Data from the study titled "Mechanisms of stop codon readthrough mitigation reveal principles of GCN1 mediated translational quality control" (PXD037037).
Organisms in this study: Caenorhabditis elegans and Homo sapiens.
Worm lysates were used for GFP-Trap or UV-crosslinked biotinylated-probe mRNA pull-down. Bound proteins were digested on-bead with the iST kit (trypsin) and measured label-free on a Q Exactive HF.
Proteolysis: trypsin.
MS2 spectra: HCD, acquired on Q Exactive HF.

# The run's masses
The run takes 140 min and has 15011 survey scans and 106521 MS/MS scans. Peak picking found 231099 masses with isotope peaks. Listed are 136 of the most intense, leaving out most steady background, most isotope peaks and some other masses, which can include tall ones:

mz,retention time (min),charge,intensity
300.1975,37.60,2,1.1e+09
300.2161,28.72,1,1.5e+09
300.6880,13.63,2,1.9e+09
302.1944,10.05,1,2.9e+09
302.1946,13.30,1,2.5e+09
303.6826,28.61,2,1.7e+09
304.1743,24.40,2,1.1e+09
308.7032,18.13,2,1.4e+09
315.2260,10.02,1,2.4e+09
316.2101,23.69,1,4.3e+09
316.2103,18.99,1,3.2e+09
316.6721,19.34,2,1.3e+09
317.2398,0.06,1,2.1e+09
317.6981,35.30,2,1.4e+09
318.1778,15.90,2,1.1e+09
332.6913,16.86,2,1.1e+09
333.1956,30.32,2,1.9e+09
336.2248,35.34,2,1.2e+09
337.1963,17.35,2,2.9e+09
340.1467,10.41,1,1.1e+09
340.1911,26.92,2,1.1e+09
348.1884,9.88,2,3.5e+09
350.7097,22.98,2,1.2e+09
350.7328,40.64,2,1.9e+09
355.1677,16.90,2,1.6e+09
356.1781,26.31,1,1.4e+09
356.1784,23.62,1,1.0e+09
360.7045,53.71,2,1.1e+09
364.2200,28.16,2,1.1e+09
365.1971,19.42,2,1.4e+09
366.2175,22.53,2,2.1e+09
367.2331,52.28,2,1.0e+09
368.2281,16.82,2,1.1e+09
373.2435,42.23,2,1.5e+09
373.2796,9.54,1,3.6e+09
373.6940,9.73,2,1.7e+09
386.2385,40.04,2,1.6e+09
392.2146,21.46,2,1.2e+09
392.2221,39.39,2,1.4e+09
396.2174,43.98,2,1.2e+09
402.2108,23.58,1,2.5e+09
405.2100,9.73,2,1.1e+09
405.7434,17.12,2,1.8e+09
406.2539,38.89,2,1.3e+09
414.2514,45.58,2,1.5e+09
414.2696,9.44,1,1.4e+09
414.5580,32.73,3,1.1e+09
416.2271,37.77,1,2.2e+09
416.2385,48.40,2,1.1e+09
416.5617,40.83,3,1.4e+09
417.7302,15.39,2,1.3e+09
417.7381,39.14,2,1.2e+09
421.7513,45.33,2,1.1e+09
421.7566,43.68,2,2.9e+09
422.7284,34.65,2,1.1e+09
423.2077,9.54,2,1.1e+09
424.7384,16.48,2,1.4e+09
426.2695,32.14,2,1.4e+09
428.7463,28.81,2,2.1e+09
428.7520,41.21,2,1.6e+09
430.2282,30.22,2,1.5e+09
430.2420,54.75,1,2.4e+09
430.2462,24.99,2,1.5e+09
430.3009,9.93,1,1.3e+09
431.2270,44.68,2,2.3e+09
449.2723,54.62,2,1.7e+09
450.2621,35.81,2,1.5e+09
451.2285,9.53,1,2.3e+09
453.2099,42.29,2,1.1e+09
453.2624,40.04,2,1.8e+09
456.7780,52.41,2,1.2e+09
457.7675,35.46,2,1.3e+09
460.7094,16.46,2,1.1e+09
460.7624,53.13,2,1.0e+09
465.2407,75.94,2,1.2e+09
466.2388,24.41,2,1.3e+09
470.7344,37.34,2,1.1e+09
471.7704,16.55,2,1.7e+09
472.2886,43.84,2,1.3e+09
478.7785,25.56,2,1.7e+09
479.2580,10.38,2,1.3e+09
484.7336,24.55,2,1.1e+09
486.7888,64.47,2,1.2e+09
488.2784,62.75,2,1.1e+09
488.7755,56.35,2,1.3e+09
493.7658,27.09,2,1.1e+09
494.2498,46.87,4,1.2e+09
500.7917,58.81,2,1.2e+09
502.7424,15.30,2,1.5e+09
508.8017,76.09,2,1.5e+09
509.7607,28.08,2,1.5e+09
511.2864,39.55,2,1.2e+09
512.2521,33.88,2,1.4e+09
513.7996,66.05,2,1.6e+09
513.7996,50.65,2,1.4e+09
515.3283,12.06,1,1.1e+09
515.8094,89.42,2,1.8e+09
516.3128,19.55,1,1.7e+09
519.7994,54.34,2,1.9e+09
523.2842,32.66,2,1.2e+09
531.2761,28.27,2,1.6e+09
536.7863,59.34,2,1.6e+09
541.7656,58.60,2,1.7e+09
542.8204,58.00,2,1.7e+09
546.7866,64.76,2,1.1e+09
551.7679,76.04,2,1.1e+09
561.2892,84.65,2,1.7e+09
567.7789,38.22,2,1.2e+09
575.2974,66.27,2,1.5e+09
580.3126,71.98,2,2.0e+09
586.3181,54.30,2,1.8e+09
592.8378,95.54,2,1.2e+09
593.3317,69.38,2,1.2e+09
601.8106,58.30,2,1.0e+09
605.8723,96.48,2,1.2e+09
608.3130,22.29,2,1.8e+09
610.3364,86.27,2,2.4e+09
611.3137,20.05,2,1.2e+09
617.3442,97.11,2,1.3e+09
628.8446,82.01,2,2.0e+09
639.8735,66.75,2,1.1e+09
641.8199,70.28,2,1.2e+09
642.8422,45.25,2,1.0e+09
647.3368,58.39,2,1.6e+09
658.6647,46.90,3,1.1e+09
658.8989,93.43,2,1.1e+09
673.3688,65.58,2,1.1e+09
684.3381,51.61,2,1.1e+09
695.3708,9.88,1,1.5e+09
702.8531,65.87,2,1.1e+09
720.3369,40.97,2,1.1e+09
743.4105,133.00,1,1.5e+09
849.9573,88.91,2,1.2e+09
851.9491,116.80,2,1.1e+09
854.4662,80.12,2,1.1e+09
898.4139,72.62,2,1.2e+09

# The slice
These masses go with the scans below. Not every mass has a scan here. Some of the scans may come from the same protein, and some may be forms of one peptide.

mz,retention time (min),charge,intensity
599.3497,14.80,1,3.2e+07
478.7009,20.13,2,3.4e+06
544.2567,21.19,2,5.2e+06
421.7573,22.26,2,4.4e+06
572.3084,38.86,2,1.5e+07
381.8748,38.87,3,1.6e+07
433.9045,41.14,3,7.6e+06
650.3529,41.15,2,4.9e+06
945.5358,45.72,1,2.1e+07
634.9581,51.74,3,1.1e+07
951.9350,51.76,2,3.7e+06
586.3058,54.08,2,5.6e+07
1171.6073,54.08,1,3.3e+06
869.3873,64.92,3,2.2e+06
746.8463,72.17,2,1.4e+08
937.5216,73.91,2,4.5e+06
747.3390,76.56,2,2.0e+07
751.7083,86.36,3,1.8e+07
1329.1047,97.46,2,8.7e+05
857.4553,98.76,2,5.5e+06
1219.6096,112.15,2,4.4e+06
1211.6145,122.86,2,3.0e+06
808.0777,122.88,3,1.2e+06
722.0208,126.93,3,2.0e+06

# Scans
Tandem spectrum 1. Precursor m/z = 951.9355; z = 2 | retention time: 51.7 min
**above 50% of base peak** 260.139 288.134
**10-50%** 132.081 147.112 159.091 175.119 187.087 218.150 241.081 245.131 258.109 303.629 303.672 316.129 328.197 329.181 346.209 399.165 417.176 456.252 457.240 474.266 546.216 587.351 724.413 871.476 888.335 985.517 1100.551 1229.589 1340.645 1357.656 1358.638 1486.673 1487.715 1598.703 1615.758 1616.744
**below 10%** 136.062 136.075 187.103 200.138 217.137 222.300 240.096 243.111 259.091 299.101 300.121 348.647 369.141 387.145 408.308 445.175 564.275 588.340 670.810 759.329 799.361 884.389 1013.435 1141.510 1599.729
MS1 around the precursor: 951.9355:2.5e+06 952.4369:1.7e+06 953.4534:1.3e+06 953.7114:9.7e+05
Best candidate: TWEEQEDNFHLQQAK (almost certain)
From: Splicing factor Cactin (CACTIN, Q8WUQ7, Homo sapiens)
What each peak is: 147.112 -> y(1) | 159.091 -> imm W | 200.138 -> y(2)-18 | 218.150 -> y(2) | 240.096 -> int(EQ-18) | 241.081 -> int(EE-18) | 258.109 -> int(EQ) | 259.091 -> int(EE) | 260.139 -> a(2) | 288.134 -> b(2) | 316.129 -> int(WE) | 328.197 -> y(3)-18 | 329.181 -> y(3)-17 | 346.209 -> y(3) | 399.165 -> b(3)-18 | 417.176 -> b(3) | 456.252 -> y(4)-18 | 457.240 -> y(4)-17 | 474.266 -> y(4) | 546.216 -> b(4) | 587.351 -> y(5) | 670.810 -> y(11)-17^2 | 724.413 -> y(6) | 799.361 -> y(13)-18^2 | 871.476 -> y(7) | 985.517 -> y(8) | 1100.551 -> y(9) | 1229.589 -> y(10) | 1357.656 -> y(11) | 1486.673 -> y(12) | 1598.703 -> y(13)-17

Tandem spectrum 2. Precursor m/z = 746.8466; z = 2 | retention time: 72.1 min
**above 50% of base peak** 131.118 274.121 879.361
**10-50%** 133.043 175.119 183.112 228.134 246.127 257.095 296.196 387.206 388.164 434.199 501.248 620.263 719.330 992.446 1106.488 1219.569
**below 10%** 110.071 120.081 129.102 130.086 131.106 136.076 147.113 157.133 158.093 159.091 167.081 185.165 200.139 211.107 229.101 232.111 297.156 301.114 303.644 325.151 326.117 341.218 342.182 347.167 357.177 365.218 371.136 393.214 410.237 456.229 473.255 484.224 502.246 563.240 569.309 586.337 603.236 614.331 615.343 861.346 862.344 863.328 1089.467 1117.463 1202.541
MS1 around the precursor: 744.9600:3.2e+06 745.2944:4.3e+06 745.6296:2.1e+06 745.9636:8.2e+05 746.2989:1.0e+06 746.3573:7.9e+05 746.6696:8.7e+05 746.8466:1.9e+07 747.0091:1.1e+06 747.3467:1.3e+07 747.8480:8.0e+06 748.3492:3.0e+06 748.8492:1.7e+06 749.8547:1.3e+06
Best candidate: LC(+57.02)LNIC(+57.02)VGESGDR (almost certain)
From: Large ribosomal subunit protein uL5 (RPL11, P62913, Homo sapiens) (or a close relative)
What each peak is: 133.043 -> imm C(cam) | 158.093 -> y(1)-17 | 175.119 -> y(1) | 200.139 -> int(LN-28) | 228.134 -> int(LN) | 246.127 -> a(2) | 274.121 -> b(2) | 341.218 -> int(LNI) | 347.167 -> y(3) | 387.206 -> b(3) | 388.164 -> int(C(+57.02)LN) | 434.199 -> y(4) | 473.255 -> a(4) | 484.224 -> b(4)-17 | 501.248 -> b(4) | 563.240 -> y(5) | 586.337 -> a(5) | 603.236 -> y(6)-17 | 614.331 -> b(5) | 620.263 -> y(6) | 719.330 -> y(7) | 861.346 -> y(8)-18 | 879.361 -> y(8) | 992.446 -> y(9) | 1089.467 -> y(10)-17 | 1106.488 -> y(10) | 1202.541 -> y(11)-17 | 1219.569 -> y(11)

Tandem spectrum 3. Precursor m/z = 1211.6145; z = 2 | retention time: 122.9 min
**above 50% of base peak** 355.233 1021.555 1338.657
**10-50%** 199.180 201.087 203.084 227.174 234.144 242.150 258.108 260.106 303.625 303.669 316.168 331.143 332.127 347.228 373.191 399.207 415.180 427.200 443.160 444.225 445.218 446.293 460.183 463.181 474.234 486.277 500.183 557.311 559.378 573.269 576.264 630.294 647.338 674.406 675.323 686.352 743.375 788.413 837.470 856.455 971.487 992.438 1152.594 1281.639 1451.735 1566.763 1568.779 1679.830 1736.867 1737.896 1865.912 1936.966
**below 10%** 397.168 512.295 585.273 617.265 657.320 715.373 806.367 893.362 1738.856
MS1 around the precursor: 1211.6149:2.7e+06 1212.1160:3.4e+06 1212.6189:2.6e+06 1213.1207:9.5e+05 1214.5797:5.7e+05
Best candidate: ILQMAEGIDIGEMPSYDLVLSK (almost certain)
From: NF-kappa-B-repressing factor (NKRF, O15226, Homo sapiens)
What each peak is: 199.180 -> a(2) | 201.087 -> int(AE) | 203.084 -> int(MA) | 227.174 -> b(2) | 234.144 -> y(2) | 242.150 -> int(LQ) | 258.108 -> int(AEG) | 260.106 -> int(QM) | 331.143 -> int(QMA) | 332.127 -> int(MAE) | 347.228 -> y(3) | 355.233 -> b(3) | 373.191 -> int(LQM) | 415.180 -> int(EGID) | 444.225 -> int(LQMA) | 446.293 -> y(4) | 460.183 -> int(QMAE) | 463.181 -> int(PSYD) | 486.277 -> b(4) | 557.311 -> b(5) | 559.378 -> y(5) | 576.264 -> int(PSYDL) | 674.406 -> y(6) | 686.352 -> b(6) | 715.373 -> a(7) | 743.375 -> b(7) | 837.470 -> y(7) | 856.455 -> b(8) | 971.487 -> b(9) | 1021.555 -> y(9) | 1152.594 -> y(10) | 1281.639 -> y(11) | 1338.657 -> y(12) | 1451.735 -> y(13) | 1566.763 -> y(14) | 1679.830 -> y(15) | 1736.867 -> y(16) | 1865.912 -> y(17) | 1936.966 -> y(18)

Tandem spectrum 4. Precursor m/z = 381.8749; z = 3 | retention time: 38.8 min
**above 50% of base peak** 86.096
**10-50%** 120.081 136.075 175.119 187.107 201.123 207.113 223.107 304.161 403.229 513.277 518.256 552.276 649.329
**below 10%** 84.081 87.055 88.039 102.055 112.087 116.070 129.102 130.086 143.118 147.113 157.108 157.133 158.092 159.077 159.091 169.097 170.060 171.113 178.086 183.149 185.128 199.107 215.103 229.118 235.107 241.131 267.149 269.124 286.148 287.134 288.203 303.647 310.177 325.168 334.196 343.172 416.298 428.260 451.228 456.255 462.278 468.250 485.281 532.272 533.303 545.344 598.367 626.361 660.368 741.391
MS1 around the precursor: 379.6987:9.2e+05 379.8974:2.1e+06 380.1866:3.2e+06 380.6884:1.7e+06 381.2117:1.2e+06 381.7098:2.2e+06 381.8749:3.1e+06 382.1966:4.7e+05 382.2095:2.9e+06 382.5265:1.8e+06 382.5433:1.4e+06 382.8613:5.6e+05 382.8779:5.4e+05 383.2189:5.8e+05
Best candidate: REGLGLDVER (almost certain)
From: NF-kappa-B-repressing factor (NKRF, O15226, Homo sapiens)
What each peak is: 86.096 -> imm L/I | 88.039 -> imm D | 102.055 -> imm E | 112.087 -> imm R-17 | 143.118 -> int(GL-28) | 157.108 -> y(1)-18 | 158.092 -> y(1)-17 | 171.113 -> int(GL) | 175.119 -> y(1) | 187.107 -> int(DV-28) | 201.123 -> int(LD-28) | 215.103 -> int(DV) | 229.118 -> int(LD) | 269.124 -> b(2)-17 | 286.148 -> b(2) | 287.134 -> y(2)-17 | 304.161 -> y(2) | 343.172 -> b(3) | 403.229 -> y(3) | 428.260 -> a(4) | 456.255 -> b(4) | 485.281 -> a(5) | 513.277 -> b(5) | 518.256 -> y(4) | 598.367 -> a(6) | 626.361 -> b(6) | 741.391 -> b(7)

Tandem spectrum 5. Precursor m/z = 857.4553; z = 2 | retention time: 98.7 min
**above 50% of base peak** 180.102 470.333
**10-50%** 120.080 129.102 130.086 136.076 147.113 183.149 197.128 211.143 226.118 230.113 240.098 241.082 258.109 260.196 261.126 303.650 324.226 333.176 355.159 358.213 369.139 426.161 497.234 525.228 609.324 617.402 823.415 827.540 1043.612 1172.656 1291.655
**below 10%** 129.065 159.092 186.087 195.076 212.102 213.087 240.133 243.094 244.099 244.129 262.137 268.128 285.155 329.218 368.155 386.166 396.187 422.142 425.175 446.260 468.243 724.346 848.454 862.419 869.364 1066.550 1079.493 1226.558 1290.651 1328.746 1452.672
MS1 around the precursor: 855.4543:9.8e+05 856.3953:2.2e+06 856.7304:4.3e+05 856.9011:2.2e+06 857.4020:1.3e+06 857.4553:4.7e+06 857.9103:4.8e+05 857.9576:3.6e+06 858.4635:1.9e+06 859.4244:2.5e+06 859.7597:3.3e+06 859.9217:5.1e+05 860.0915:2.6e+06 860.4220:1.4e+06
Best candidate: QEQGVESEPLFPILK (almost certain)
From: Splicing factor Cactin (CACTIN, Q8WUQ7, Homo sapiens)
What each peak is: 120.080 -> imm F | 129.102 -> y(1)-18 | 130.086 -> y(1)-17 | 147.113 -> y(1) | 183.149 -> int(PL-28) | 186.087 -> int(QG) | 211.143 -> int(PL) | 230.113 -> a(2) | 240.098 -> b(2)-18 | 241.082 -> b(2)-17 | 258.109 -> b(2) | 260.196 -> y(2) | 285.155 -> int(QGV) | 324.226 -> int(PIL) | 358.213 -> int(PLF) | 368.155 -> b(3)-18 | 369.139 -> b(3)-17 | 386.166 -> b(3) | 425.175 -> b(4)-18 | 426.161 -> b(4)-17 | 470.333 -> y(4) | 525.228 -> b(5)-17 | 617.402 -> y(5) | 827.540 -> y(7) | 848.454 -> parent-18^2 | 869.364 -> b(8)-18 | 1043.612 -> y(9) | 1079.493 -> b(10)-18 | 1172.656 -> y(10) | 1226.558 -> b(11)-18 | 1328.746 -> y(12)

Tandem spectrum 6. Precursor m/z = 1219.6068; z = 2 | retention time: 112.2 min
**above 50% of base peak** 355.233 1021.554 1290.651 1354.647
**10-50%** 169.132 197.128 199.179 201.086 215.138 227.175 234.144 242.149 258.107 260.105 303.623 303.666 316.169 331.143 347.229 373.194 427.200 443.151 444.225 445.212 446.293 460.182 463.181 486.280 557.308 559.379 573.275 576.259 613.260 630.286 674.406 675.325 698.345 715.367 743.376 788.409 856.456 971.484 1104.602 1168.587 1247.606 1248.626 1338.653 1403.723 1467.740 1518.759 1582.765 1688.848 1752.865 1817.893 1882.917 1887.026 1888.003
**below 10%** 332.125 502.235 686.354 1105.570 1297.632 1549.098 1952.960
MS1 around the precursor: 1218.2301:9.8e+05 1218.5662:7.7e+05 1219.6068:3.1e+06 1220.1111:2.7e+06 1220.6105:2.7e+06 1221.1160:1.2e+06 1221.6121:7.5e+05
Relative to scan 3, this peptide measures about 15.98 Da heavier. Recurring here: scan 3's b(8), b(9), y(2), y(3), y(4), y(5), y(6) and y(9). Moved by the same mass: scan 3's y(10) to 1168.587, y(11) to 1297.632, y(12) to 1354.647, y(13) to 1467.740, y(14) to 1582.765.
Best candidate: ILQMAEGIDIGEM(+15.99)PSYDLVLSK (almost certain)
From: NF-kappa-B-repressing factor (NKRF, O15226, Homo sapiens)
What each peak is: 199.179 -> a(2) | 201.086 -> int(AE) | 227.175 -> b(2) | 234.144 -> y(2) | 242.149 -> int(LQ) | 258.107 -> int(AEG) | 260.105 -> int(QM) | 331.143 -> int(QMA) | 332.125 -> int(MAE) | 347.229 -> y(3) | 355.233 -> b(3) | 444.225 -> int(LQMA) | 446.293 -> y(4) | 460.182 -> int(QMAE) | 463.181 -> int(PSYD) | 557.308 -> b(5) | 559.379 -> y(5) | 674.406 -> y(6) | 686.354 -> b(6) | 743.376 -> b(7) | 856.456 -> b(8) | 971.484 -> b(9) | 1021.554 -> y(9) | 1168.587 -> y(10) | 1290.651 -> y(12)-64 | 1297.632 -> y(11) | 1354.647 -> y(12) | 1467.740 -> y(13) | 1518.759 -> y(14)-64 | 1582.765 -> y(14) | 1752.865 -> y(16) | 1952.960 -> y(18)

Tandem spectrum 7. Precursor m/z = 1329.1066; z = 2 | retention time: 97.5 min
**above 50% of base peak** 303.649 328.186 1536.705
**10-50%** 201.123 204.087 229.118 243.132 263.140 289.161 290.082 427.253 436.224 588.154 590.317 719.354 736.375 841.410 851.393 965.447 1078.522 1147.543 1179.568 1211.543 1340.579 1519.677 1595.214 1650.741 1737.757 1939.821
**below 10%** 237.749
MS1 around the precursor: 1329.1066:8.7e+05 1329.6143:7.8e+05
Best candidate: unidentified

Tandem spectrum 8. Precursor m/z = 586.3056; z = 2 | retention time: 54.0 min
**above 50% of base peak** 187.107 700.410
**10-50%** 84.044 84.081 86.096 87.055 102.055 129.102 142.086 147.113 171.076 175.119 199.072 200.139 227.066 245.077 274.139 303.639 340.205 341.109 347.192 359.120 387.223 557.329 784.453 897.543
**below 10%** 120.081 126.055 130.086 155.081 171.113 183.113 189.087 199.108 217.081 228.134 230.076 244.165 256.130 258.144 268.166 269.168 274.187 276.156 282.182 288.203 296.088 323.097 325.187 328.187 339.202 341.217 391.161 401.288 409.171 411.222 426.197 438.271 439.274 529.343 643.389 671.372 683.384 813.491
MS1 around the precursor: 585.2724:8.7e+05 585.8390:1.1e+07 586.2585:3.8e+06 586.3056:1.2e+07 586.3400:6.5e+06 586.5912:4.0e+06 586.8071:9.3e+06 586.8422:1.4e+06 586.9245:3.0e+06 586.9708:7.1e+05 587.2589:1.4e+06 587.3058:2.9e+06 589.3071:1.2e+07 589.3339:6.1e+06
Best candidate: EDNIGNQLLR (almost certain)
From: NF-kappa-B-repressing factor (NKRF, O15226, Homo sapiens)
What each peak is: 84.044 -> imm E-18 | 86.096 -> imm L/I | 87.055 -> imm N | 102.055 -> a(1) | 175.119 -> y(1) | 217.081 -> a(2) | 227.066 -> b(2)-18 | 245.077 -> b(2) | 288.203 -> y(2) | 341.109 -> b(3)-18 | 359.120 -> b(3) | 401.288 -> y(3) | 529.343 -> y(4) | 643.389 -> y(5) | 683.384 -> y(6)-17 | 700.410 -> y(6) | 813.491 -> y(7)

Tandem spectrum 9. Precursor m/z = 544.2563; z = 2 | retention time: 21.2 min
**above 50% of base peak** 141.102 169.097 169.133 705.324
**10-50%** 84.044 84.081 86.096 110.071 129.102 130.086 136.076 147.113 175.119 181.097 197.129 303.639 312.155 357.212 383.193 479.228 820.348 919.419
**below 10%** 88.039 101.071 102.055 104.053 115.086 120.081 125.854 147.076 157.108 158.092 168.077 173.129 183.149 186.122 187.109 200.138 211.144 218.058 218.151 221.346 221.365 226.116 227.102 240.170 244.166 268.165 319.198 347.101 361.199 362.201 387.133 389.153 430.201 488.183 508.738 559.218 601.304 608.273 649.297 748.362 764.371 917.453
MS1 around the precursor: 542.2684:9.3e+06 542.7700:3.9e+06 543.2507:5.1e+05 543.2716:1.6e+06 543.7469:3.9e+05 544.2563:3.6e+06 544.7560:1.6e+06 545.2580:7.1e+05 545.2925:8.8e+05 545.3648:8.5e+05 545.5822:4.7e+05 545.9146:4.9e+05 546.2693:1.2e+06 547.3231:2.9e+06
Best candidate: APVDPEC(+57.02)TAK (almost certain)
From: Poly [ADP-ribose] polymerase 2 (PARP2, Q9UGN5, Homo sapiens)
What each peak is: 84.044 -> imm E-18 | 84.081 -> imm K-17 | 88.039 -> imm D | 102.055 -> imm E | 129.102 -> y(1)-18 | 130.086 -> y(1)-17 | 141.102 -> a(2) | 147.113 -> y(1) | 169.097 -> b(2) | 169.133 -> int(PV-28) | 197.129 -> int(PV) | 200.138 -> y(2)-18 | 218.151 -> y(2) | 227.102 -> int(PE) | 240.170 -> a(3) | 268.165 -> b(3) | 312.155 -> int(PVD) | 319.198 -> y(3) | 383.193 -> b(4) | 387.133 -> int(PEC(+57.02)) | 479.228 -> y(4) | 488.183 -> int(PEC(+57.02)T) | 508.738 -> y(9)^2 | 559.218 -> int(PEC(+57.02)TA) | 608.273 -> y(5) | 705.324 -> y(6) | 820.348 -> y(7) | 919.419 -> y(8)

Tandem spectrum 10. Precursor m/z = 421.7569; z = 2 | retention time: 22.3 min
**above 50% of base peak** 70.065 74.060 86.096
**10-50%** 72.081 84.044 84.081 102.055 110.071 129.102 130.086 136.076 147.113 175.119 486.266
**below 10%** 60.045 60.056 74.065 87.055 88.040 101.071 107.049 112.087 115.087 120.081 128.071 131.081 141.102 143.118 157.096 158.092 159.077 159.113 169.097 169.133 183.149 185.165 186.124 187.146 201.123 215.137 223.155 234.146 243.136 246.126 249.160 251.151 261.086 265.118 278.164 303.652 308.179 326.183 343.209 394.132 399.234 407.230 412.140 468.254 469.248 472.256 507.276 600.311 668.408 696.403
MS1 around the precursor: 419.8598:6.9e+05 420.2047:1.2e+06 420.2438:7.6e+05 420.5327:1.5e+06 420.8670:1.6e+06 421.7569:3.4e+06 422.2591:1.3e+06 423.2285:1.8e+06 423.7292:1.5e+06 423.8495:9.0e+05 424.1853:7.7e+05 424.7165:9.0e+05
Best candidate: no reliable match

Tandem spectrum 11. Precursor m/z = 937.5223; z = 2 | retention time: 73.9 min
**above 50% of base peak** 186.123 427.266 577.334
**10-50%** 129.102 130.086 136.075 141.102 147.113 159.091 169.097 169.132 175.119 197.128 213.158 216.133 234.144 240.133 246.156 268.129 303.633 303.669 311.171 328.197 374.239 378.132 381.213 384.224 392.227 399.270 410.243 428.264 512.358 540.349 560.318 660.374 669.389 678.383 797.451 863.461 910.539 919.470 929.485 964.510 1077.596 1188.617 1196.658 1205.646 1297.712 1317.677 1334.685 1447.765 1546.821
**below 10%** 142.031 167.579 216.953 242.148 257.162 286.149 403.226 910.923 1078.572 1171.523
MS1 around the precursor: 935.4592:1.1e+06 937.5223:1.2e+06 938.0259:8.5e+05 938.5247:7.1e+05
Best candidate: AAK(+57.02)VLEQLTGQTPVFSK (about even); (+57.02)-AAKVLEQLTGQTPVFSK (less likely)
Same sequence; the site is what is uncertain.
From: Large ribosomal subunit protein uL5 (RPL11, P62913, Homo sapiens) (or a close relative), if the peptide is right
What each peak is (top candidate): 129.102 -> y(1)-18 | 130.086 -> y(1)-17 | 147.113 -> y(1) | 169.132 -> int(PV-28) | 197.128 -> int(PV) | 213.158 -> int(VL) | 216.133 -> y(2)-18 | 234.144 -> y(2) | 242.148 -> int(QL) | 257.162 -> int(AK(+57.02)) | 311.171 -> b(3)-17 | 328.197 -> b(3) | 381.213 -> y(3) | 399.270 -> a(4) | 410.243 -> b(4)-17 | 427.266 -> b(4) | 512.358 -> a(5) | 540.349 -> b(5) | 577.334 -> y(5) | 660.374 -> y(6)-18 | 669.389 -> b(6) | 678.383 -> y(6) | 797.451 -> b(7) | 863.461 -> y(8) | 910.539 -> b(8) | 964.510 -> y(9) | 1077.596 -> y(10) | 1188.617 -> y(11)-17 | 1196.658 -> b(11) | 1205.646 -> y(11) | 1297.712 -> b(12) | 1317.677 -> y(12)-17 | 1334.685 -> y(12) | 1447.765 -> y(13)

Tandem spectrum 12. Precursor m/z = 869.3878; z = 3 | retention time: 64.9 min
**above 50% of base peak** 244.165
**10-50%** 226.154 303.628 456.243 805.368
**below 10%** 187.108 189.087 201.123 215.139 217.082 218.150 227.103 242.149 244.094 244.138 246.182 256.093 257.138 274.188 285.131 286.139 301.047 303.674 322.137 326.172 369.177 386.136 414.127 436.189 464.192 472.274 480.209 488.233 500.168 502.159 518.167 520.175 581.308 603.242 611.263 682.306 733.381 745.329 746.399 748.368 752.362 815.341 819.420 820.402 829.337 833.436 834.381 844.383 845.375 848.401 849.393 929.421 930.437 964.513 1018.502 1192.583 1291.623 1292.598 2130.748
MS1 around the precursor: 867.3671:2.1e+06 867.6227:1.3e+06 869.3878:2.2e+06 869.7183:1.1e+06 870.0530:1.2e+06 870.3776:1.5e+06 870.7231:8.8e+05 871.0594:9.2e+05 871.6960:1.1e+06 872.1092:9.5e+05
Best candidate: LEVNDESDGLLFKHM(+15.99)C(+57.02)HEMER via the M+1 peak (less likely); LEVNDESDGLLFKHMC(+57.02)HEM(+15.99)ER via the M+1 peak (less likely)
Same sequence; the site is what is uncertain.
From: Four domain-type voltage-gated ion channel alpha-1 subunit (nca-2, G5EDM1, Caenorhabditis elegans), if the peptide is right
What each peak is (top candidate): 215.139 -> a(2) | 456.243 -> b(4) | 682.306 -> b(6)-18

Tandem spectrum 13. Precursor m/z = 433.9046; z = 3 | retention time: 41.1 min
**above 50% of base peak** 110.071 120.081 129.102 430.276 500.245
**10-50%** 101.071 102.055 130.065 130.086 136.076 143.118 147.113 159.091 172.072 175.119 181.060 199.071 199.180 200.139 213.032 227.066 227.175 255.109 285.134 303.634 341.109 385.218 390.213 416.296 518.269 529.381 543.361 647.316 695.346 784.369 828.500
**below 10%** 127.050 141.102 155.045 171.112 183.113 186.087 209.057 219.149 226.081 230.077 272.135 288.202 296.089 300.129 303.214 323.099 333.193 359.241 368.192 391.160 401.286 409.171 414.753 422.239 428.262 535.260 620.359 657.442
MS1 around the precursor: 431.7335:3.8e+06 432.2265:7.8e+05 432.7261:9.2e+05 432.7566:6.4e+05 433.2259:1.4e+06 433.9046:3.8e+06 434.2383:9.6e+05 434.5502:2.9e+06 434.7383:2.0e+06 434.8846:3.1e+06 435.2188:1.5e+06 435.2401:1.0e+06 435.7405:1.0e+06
Compared with scan 8, this peptide measures about 128.10 Da heavier. Moved by the same mass: scan 8's y(1) to 303.214 (y(2) here), y(2) to 416.296 (y(3) here), y(3) to 529.381 (y(4) here), y(4) to 657.442 (y(5) here), y(6) to 828.500 (y(7) here).
Best candidate: EDNIGNQLLRK (almost certain)
From: NF-kappa-B-repressing factor (NKRF, O15226, Homo sapiens)
What each peak is: 101.071 -> imm Q | 102.055 -> a(1) | 129.102 -> y(1)-18 | 130.086 -> y(1)-17 | 147.113 -> y(1) | 200.139 -> y(3)-17^2 | 227.066 -> b(2)-18 | 300.129 -> int(GNQ) | 303.214 -> y(2) | 341.109 -> b(3)-18 | 414.753 -> y(7)^2 | 416.296 -> y(3) | 529.381 -> y(4) | 657.442 -> y(5) | 828.500 -> y(7)
Likely interfering peptide: DRLDFHQGWK/3 at m/z 434.55, with 272.135 -> b(2) | 333.193 -> y(2) | 385.218 -> b(3) | 390.213 -> y(3) | 500.245 -> b(4) | 518.269 -> y(4) | 647.316 -> b(5) | 784.369 -> b(6)

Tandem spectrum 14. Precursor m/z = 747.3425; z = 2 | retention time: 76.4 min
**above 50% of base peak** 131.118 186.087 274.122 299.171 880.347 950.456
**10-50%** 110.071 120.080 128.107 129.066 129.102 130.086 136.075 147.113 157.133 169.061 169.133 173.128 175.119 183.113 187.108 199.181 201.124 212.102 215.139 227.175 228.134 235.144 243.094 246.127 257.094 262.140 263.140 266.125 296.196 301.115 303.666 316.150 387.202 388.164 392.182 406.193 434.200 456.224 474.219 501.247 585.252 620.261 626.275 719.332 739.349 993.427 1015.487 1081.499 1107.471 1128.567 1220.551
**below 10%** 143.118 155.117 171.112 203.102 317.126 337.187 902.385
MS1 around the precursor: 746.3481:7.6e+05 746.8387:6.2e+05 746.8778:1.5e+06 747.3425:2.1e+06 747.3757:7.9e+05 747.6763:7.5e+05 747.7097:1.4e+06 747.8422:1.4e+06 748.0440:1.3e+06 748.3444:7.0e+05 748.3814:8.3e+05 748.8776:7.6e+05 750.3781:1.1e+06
Best candidate: unassigned

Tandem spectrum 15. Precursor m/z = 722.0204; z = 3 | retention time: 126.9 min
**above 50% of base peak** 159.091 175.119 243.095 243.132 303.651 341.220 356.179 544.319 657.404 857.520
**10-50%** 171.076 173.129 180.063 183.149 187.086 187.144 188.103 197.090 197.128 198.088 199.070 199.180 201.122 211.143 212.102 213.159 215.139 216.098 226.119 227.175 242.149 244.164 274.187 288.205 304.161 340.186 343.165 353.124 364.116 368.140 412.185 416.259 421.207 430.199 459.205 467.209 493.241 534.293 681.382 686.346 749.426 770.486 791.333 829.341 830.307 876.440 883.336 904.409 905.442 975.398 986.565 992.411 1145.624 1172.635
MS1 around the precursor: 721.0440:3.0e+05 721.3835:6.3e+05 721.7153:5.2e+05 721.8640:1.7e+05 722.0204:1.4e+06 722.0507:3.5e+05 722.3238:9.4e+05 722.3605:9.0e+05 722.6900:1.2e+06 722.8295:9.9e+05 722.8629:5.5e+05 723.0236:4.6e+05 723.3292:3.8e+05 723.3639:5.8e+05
Best candidate: AGGPNLDM(+15.99)GYWESLLQQLR (almost certain)
From: Splicing factor Cactin (CACTIN, Q8WUQ7, Homo sapiens)
What each peak is: 159.091 -> imm W | 175.119 -> y(1) | 212.102 -> int(GGP) | 288.205 -> y(2) | 416.259 -> y(3) | 493.241 -> b(6)-17 | 544.319 -> y(4) | 657.404 -> y(5) | 770.486 -> y(6) | 829.341 -> b(9) | 857.520 -> y(7) | 975.398 -> b(10)-17 | 986.565 -> y(8) | 992.411 -> b(10) | 1172.635 -> y(9)

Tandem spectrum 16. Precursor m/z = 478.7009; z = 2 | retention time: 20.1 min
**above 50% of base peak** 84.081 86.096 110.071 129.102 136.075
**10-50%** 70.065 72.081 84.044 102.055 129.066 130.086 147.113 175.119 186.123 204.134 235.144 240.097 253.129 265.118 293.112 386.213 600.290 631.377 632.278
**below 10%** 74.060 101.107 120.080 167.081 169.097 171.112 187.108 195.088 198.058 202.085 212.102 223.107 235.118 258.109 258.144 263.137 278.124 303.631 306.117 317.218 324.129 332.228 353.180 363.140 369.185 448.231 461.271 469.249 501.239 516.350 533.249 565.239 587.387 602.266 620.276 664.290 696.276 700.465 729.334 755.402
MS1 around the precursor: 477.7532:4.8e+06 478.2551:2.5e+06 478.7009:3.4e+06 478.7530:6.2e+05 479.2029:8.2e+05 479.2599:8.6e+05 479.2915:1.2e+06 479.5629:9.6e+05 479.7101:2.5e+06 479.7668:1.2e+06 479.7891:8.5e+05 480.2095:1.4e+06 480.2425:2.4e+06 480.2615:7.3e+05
Best candidate: YEMM(+15.99)PNR (highly likely)
From: NF-kappa-B-repressing factor (NKRF, O15226, Homo sapiens)
What each peak is: 70.065 -> imm P | 84.044 -> imm E-18 | 102.055 -> imm E | 136.075 -> imm Y | 175.119 -> y(1) | 265.118 -> a(2) | 293.112 -> b(2) | 369.185 -> y(3)-17 | 386.213 -> y(3) | 469.249 -> y(4)-64 | 533.249 -> y(4) | 600.290 -> y(5)-64 | 664.290 -> y(5) | 729.334 -> y(6)-64
Likely interfering peptide: EGHGLGSLGK/2 at m/z 477.75, with 147.113 -> y(1) | 204.134 -> y(2) | 317.218 -> y(3) | 324.129 -> b(3) | 461.271 -> y(5) | 631.377 -> y(7)

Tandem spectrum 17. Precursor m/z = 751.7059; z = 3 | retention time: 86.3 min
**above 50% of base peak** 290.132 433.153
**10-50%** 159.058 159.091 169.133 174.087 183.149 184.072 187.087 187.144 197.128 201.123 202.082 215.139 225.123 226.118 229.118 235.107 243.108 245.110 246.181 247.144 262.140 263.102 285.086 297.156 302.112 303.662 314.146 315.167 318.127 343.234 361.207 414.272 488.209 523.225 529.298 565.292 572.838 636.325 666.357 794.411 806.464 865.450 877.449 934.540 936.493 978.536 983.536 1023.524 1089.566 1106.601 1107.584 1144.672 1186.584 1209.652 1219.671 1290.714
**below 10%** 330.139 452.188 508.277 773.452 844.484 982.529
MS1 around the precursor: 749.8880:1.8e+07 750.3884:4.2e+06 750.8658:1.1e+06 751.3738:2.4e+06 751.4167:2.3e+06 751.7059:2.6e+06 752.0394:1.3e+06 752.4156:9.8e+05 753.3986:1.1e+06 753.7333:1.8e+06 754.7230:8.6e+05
Best candidate: MWDLSSNQAIQIAQHDAPVK via the M+1 peak (more likely than not); MWDLSSN(+0.98)QAIQIAQHDAPVK (less likely)
From: mRNA export factor RAE1 (RAE1, P78406, Homo sapiens)
What each peak is (top candidate): 159.091 -> imm W | 246.181 -> y(2) | 290.132 -> a(2) | 314.146 -> int(NQA) | 318.127 -> b(2) | 330.139 -> int(SNQ) | 343.234 -> y(3) | 414.272 -> y(4) | 433.153 -> b(3) | 452.188 -> int(AQHD) | 529.298 -> y(5) | 666.357 -> y(6) | 794.411 -> y(7) | 865.450 -> y(8) | 978.536 -> y(9) | 1089.566 -> y(10)-17 | 1106.601 -> y(10) | 1219.671 -> y(11) | 1290.714 -> y(12)

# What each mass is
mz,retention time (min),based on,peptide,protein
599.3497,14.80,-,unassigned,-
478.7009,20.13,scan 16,YEMM(+15.99)PNR,NKRF
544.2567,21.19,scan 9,APVDPEC(+57.02)TAK,PARP2
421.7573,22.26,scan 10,unassigned,-
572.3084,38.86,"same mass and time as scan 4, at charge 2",REGLGLDVER,NKRF
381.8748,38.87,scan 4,REGLGLDVER,NKRF
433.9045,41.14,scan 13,EDNIGNQLLRK,NKRF
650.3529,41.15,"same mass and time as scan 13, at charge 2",EDNIGNQLLRK,NKRF
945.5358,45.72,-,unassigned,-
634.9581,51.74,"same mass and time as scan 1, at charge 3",TWEEQEDNFHLQQAK,CACTIN
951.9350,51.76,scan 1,TWEEQEDNFHLQQAK,CACTIN
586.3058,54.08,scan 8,EDNIGNQLLR,NKRF
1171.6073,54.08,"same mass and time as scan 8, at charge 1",EDNIGNQLLR,NKRF
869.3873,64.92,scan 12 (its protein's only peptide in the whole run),LEVNDESDGLLFKHM(+15.99)C(+57.02)HEMER via the M+1 peak (only a guess),"nca-2, if the peptide is right (rests on one peptide)"
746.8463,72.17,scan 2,LC(+57.02)LNIC(+57.02)VGESGDR,RPL11 (or a close relative)
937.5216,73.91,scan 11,AAK(+57.02)VLEQLTGQTPVFSK (uncertain),"RPL11 (or a close relative), if the peptide is right"
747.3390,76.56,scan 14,unassigned,-
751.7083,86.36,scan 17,MWDLSSNQAIQIAQHDAPVK via the M+1 peak (modification uncertain),RAE1
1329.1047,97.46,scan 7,unassigned,-
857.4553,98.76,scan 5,QEQGVESEPLFPILK,CACTIN
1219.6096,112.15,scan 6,ILQMAEGIDIGEM(+15.99)PSYDLVLSK,NKRF
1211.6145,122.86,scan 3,ILQMAEGIDIGEMPSYDLVLSK,NKRF
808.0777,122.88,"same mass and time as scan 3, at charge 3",ILQMAEGIDIGEMPSYDLVLSK,NKRF
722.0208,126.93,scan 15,AGGPNLDM(+15.99)GYWESLLQQLR,CACTIN

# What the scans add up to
- Scans 1, 5 and 15: 3 peptides of Splicing factor Cactin (CACTIN, Q8WUQ7, Homo sapiens). These scans cover residues 279-293, 427-445 and 470-484 of its 758 residues.
- Scans 3, 4, 6, 8, 13 and 16: 5 peptides of NF-kappa-B-repressing factor (NKRF, O15226, Homo sapiens). These scans cover residues 4-25, 368-374, 551-561 and 588-597 of its 690 residues.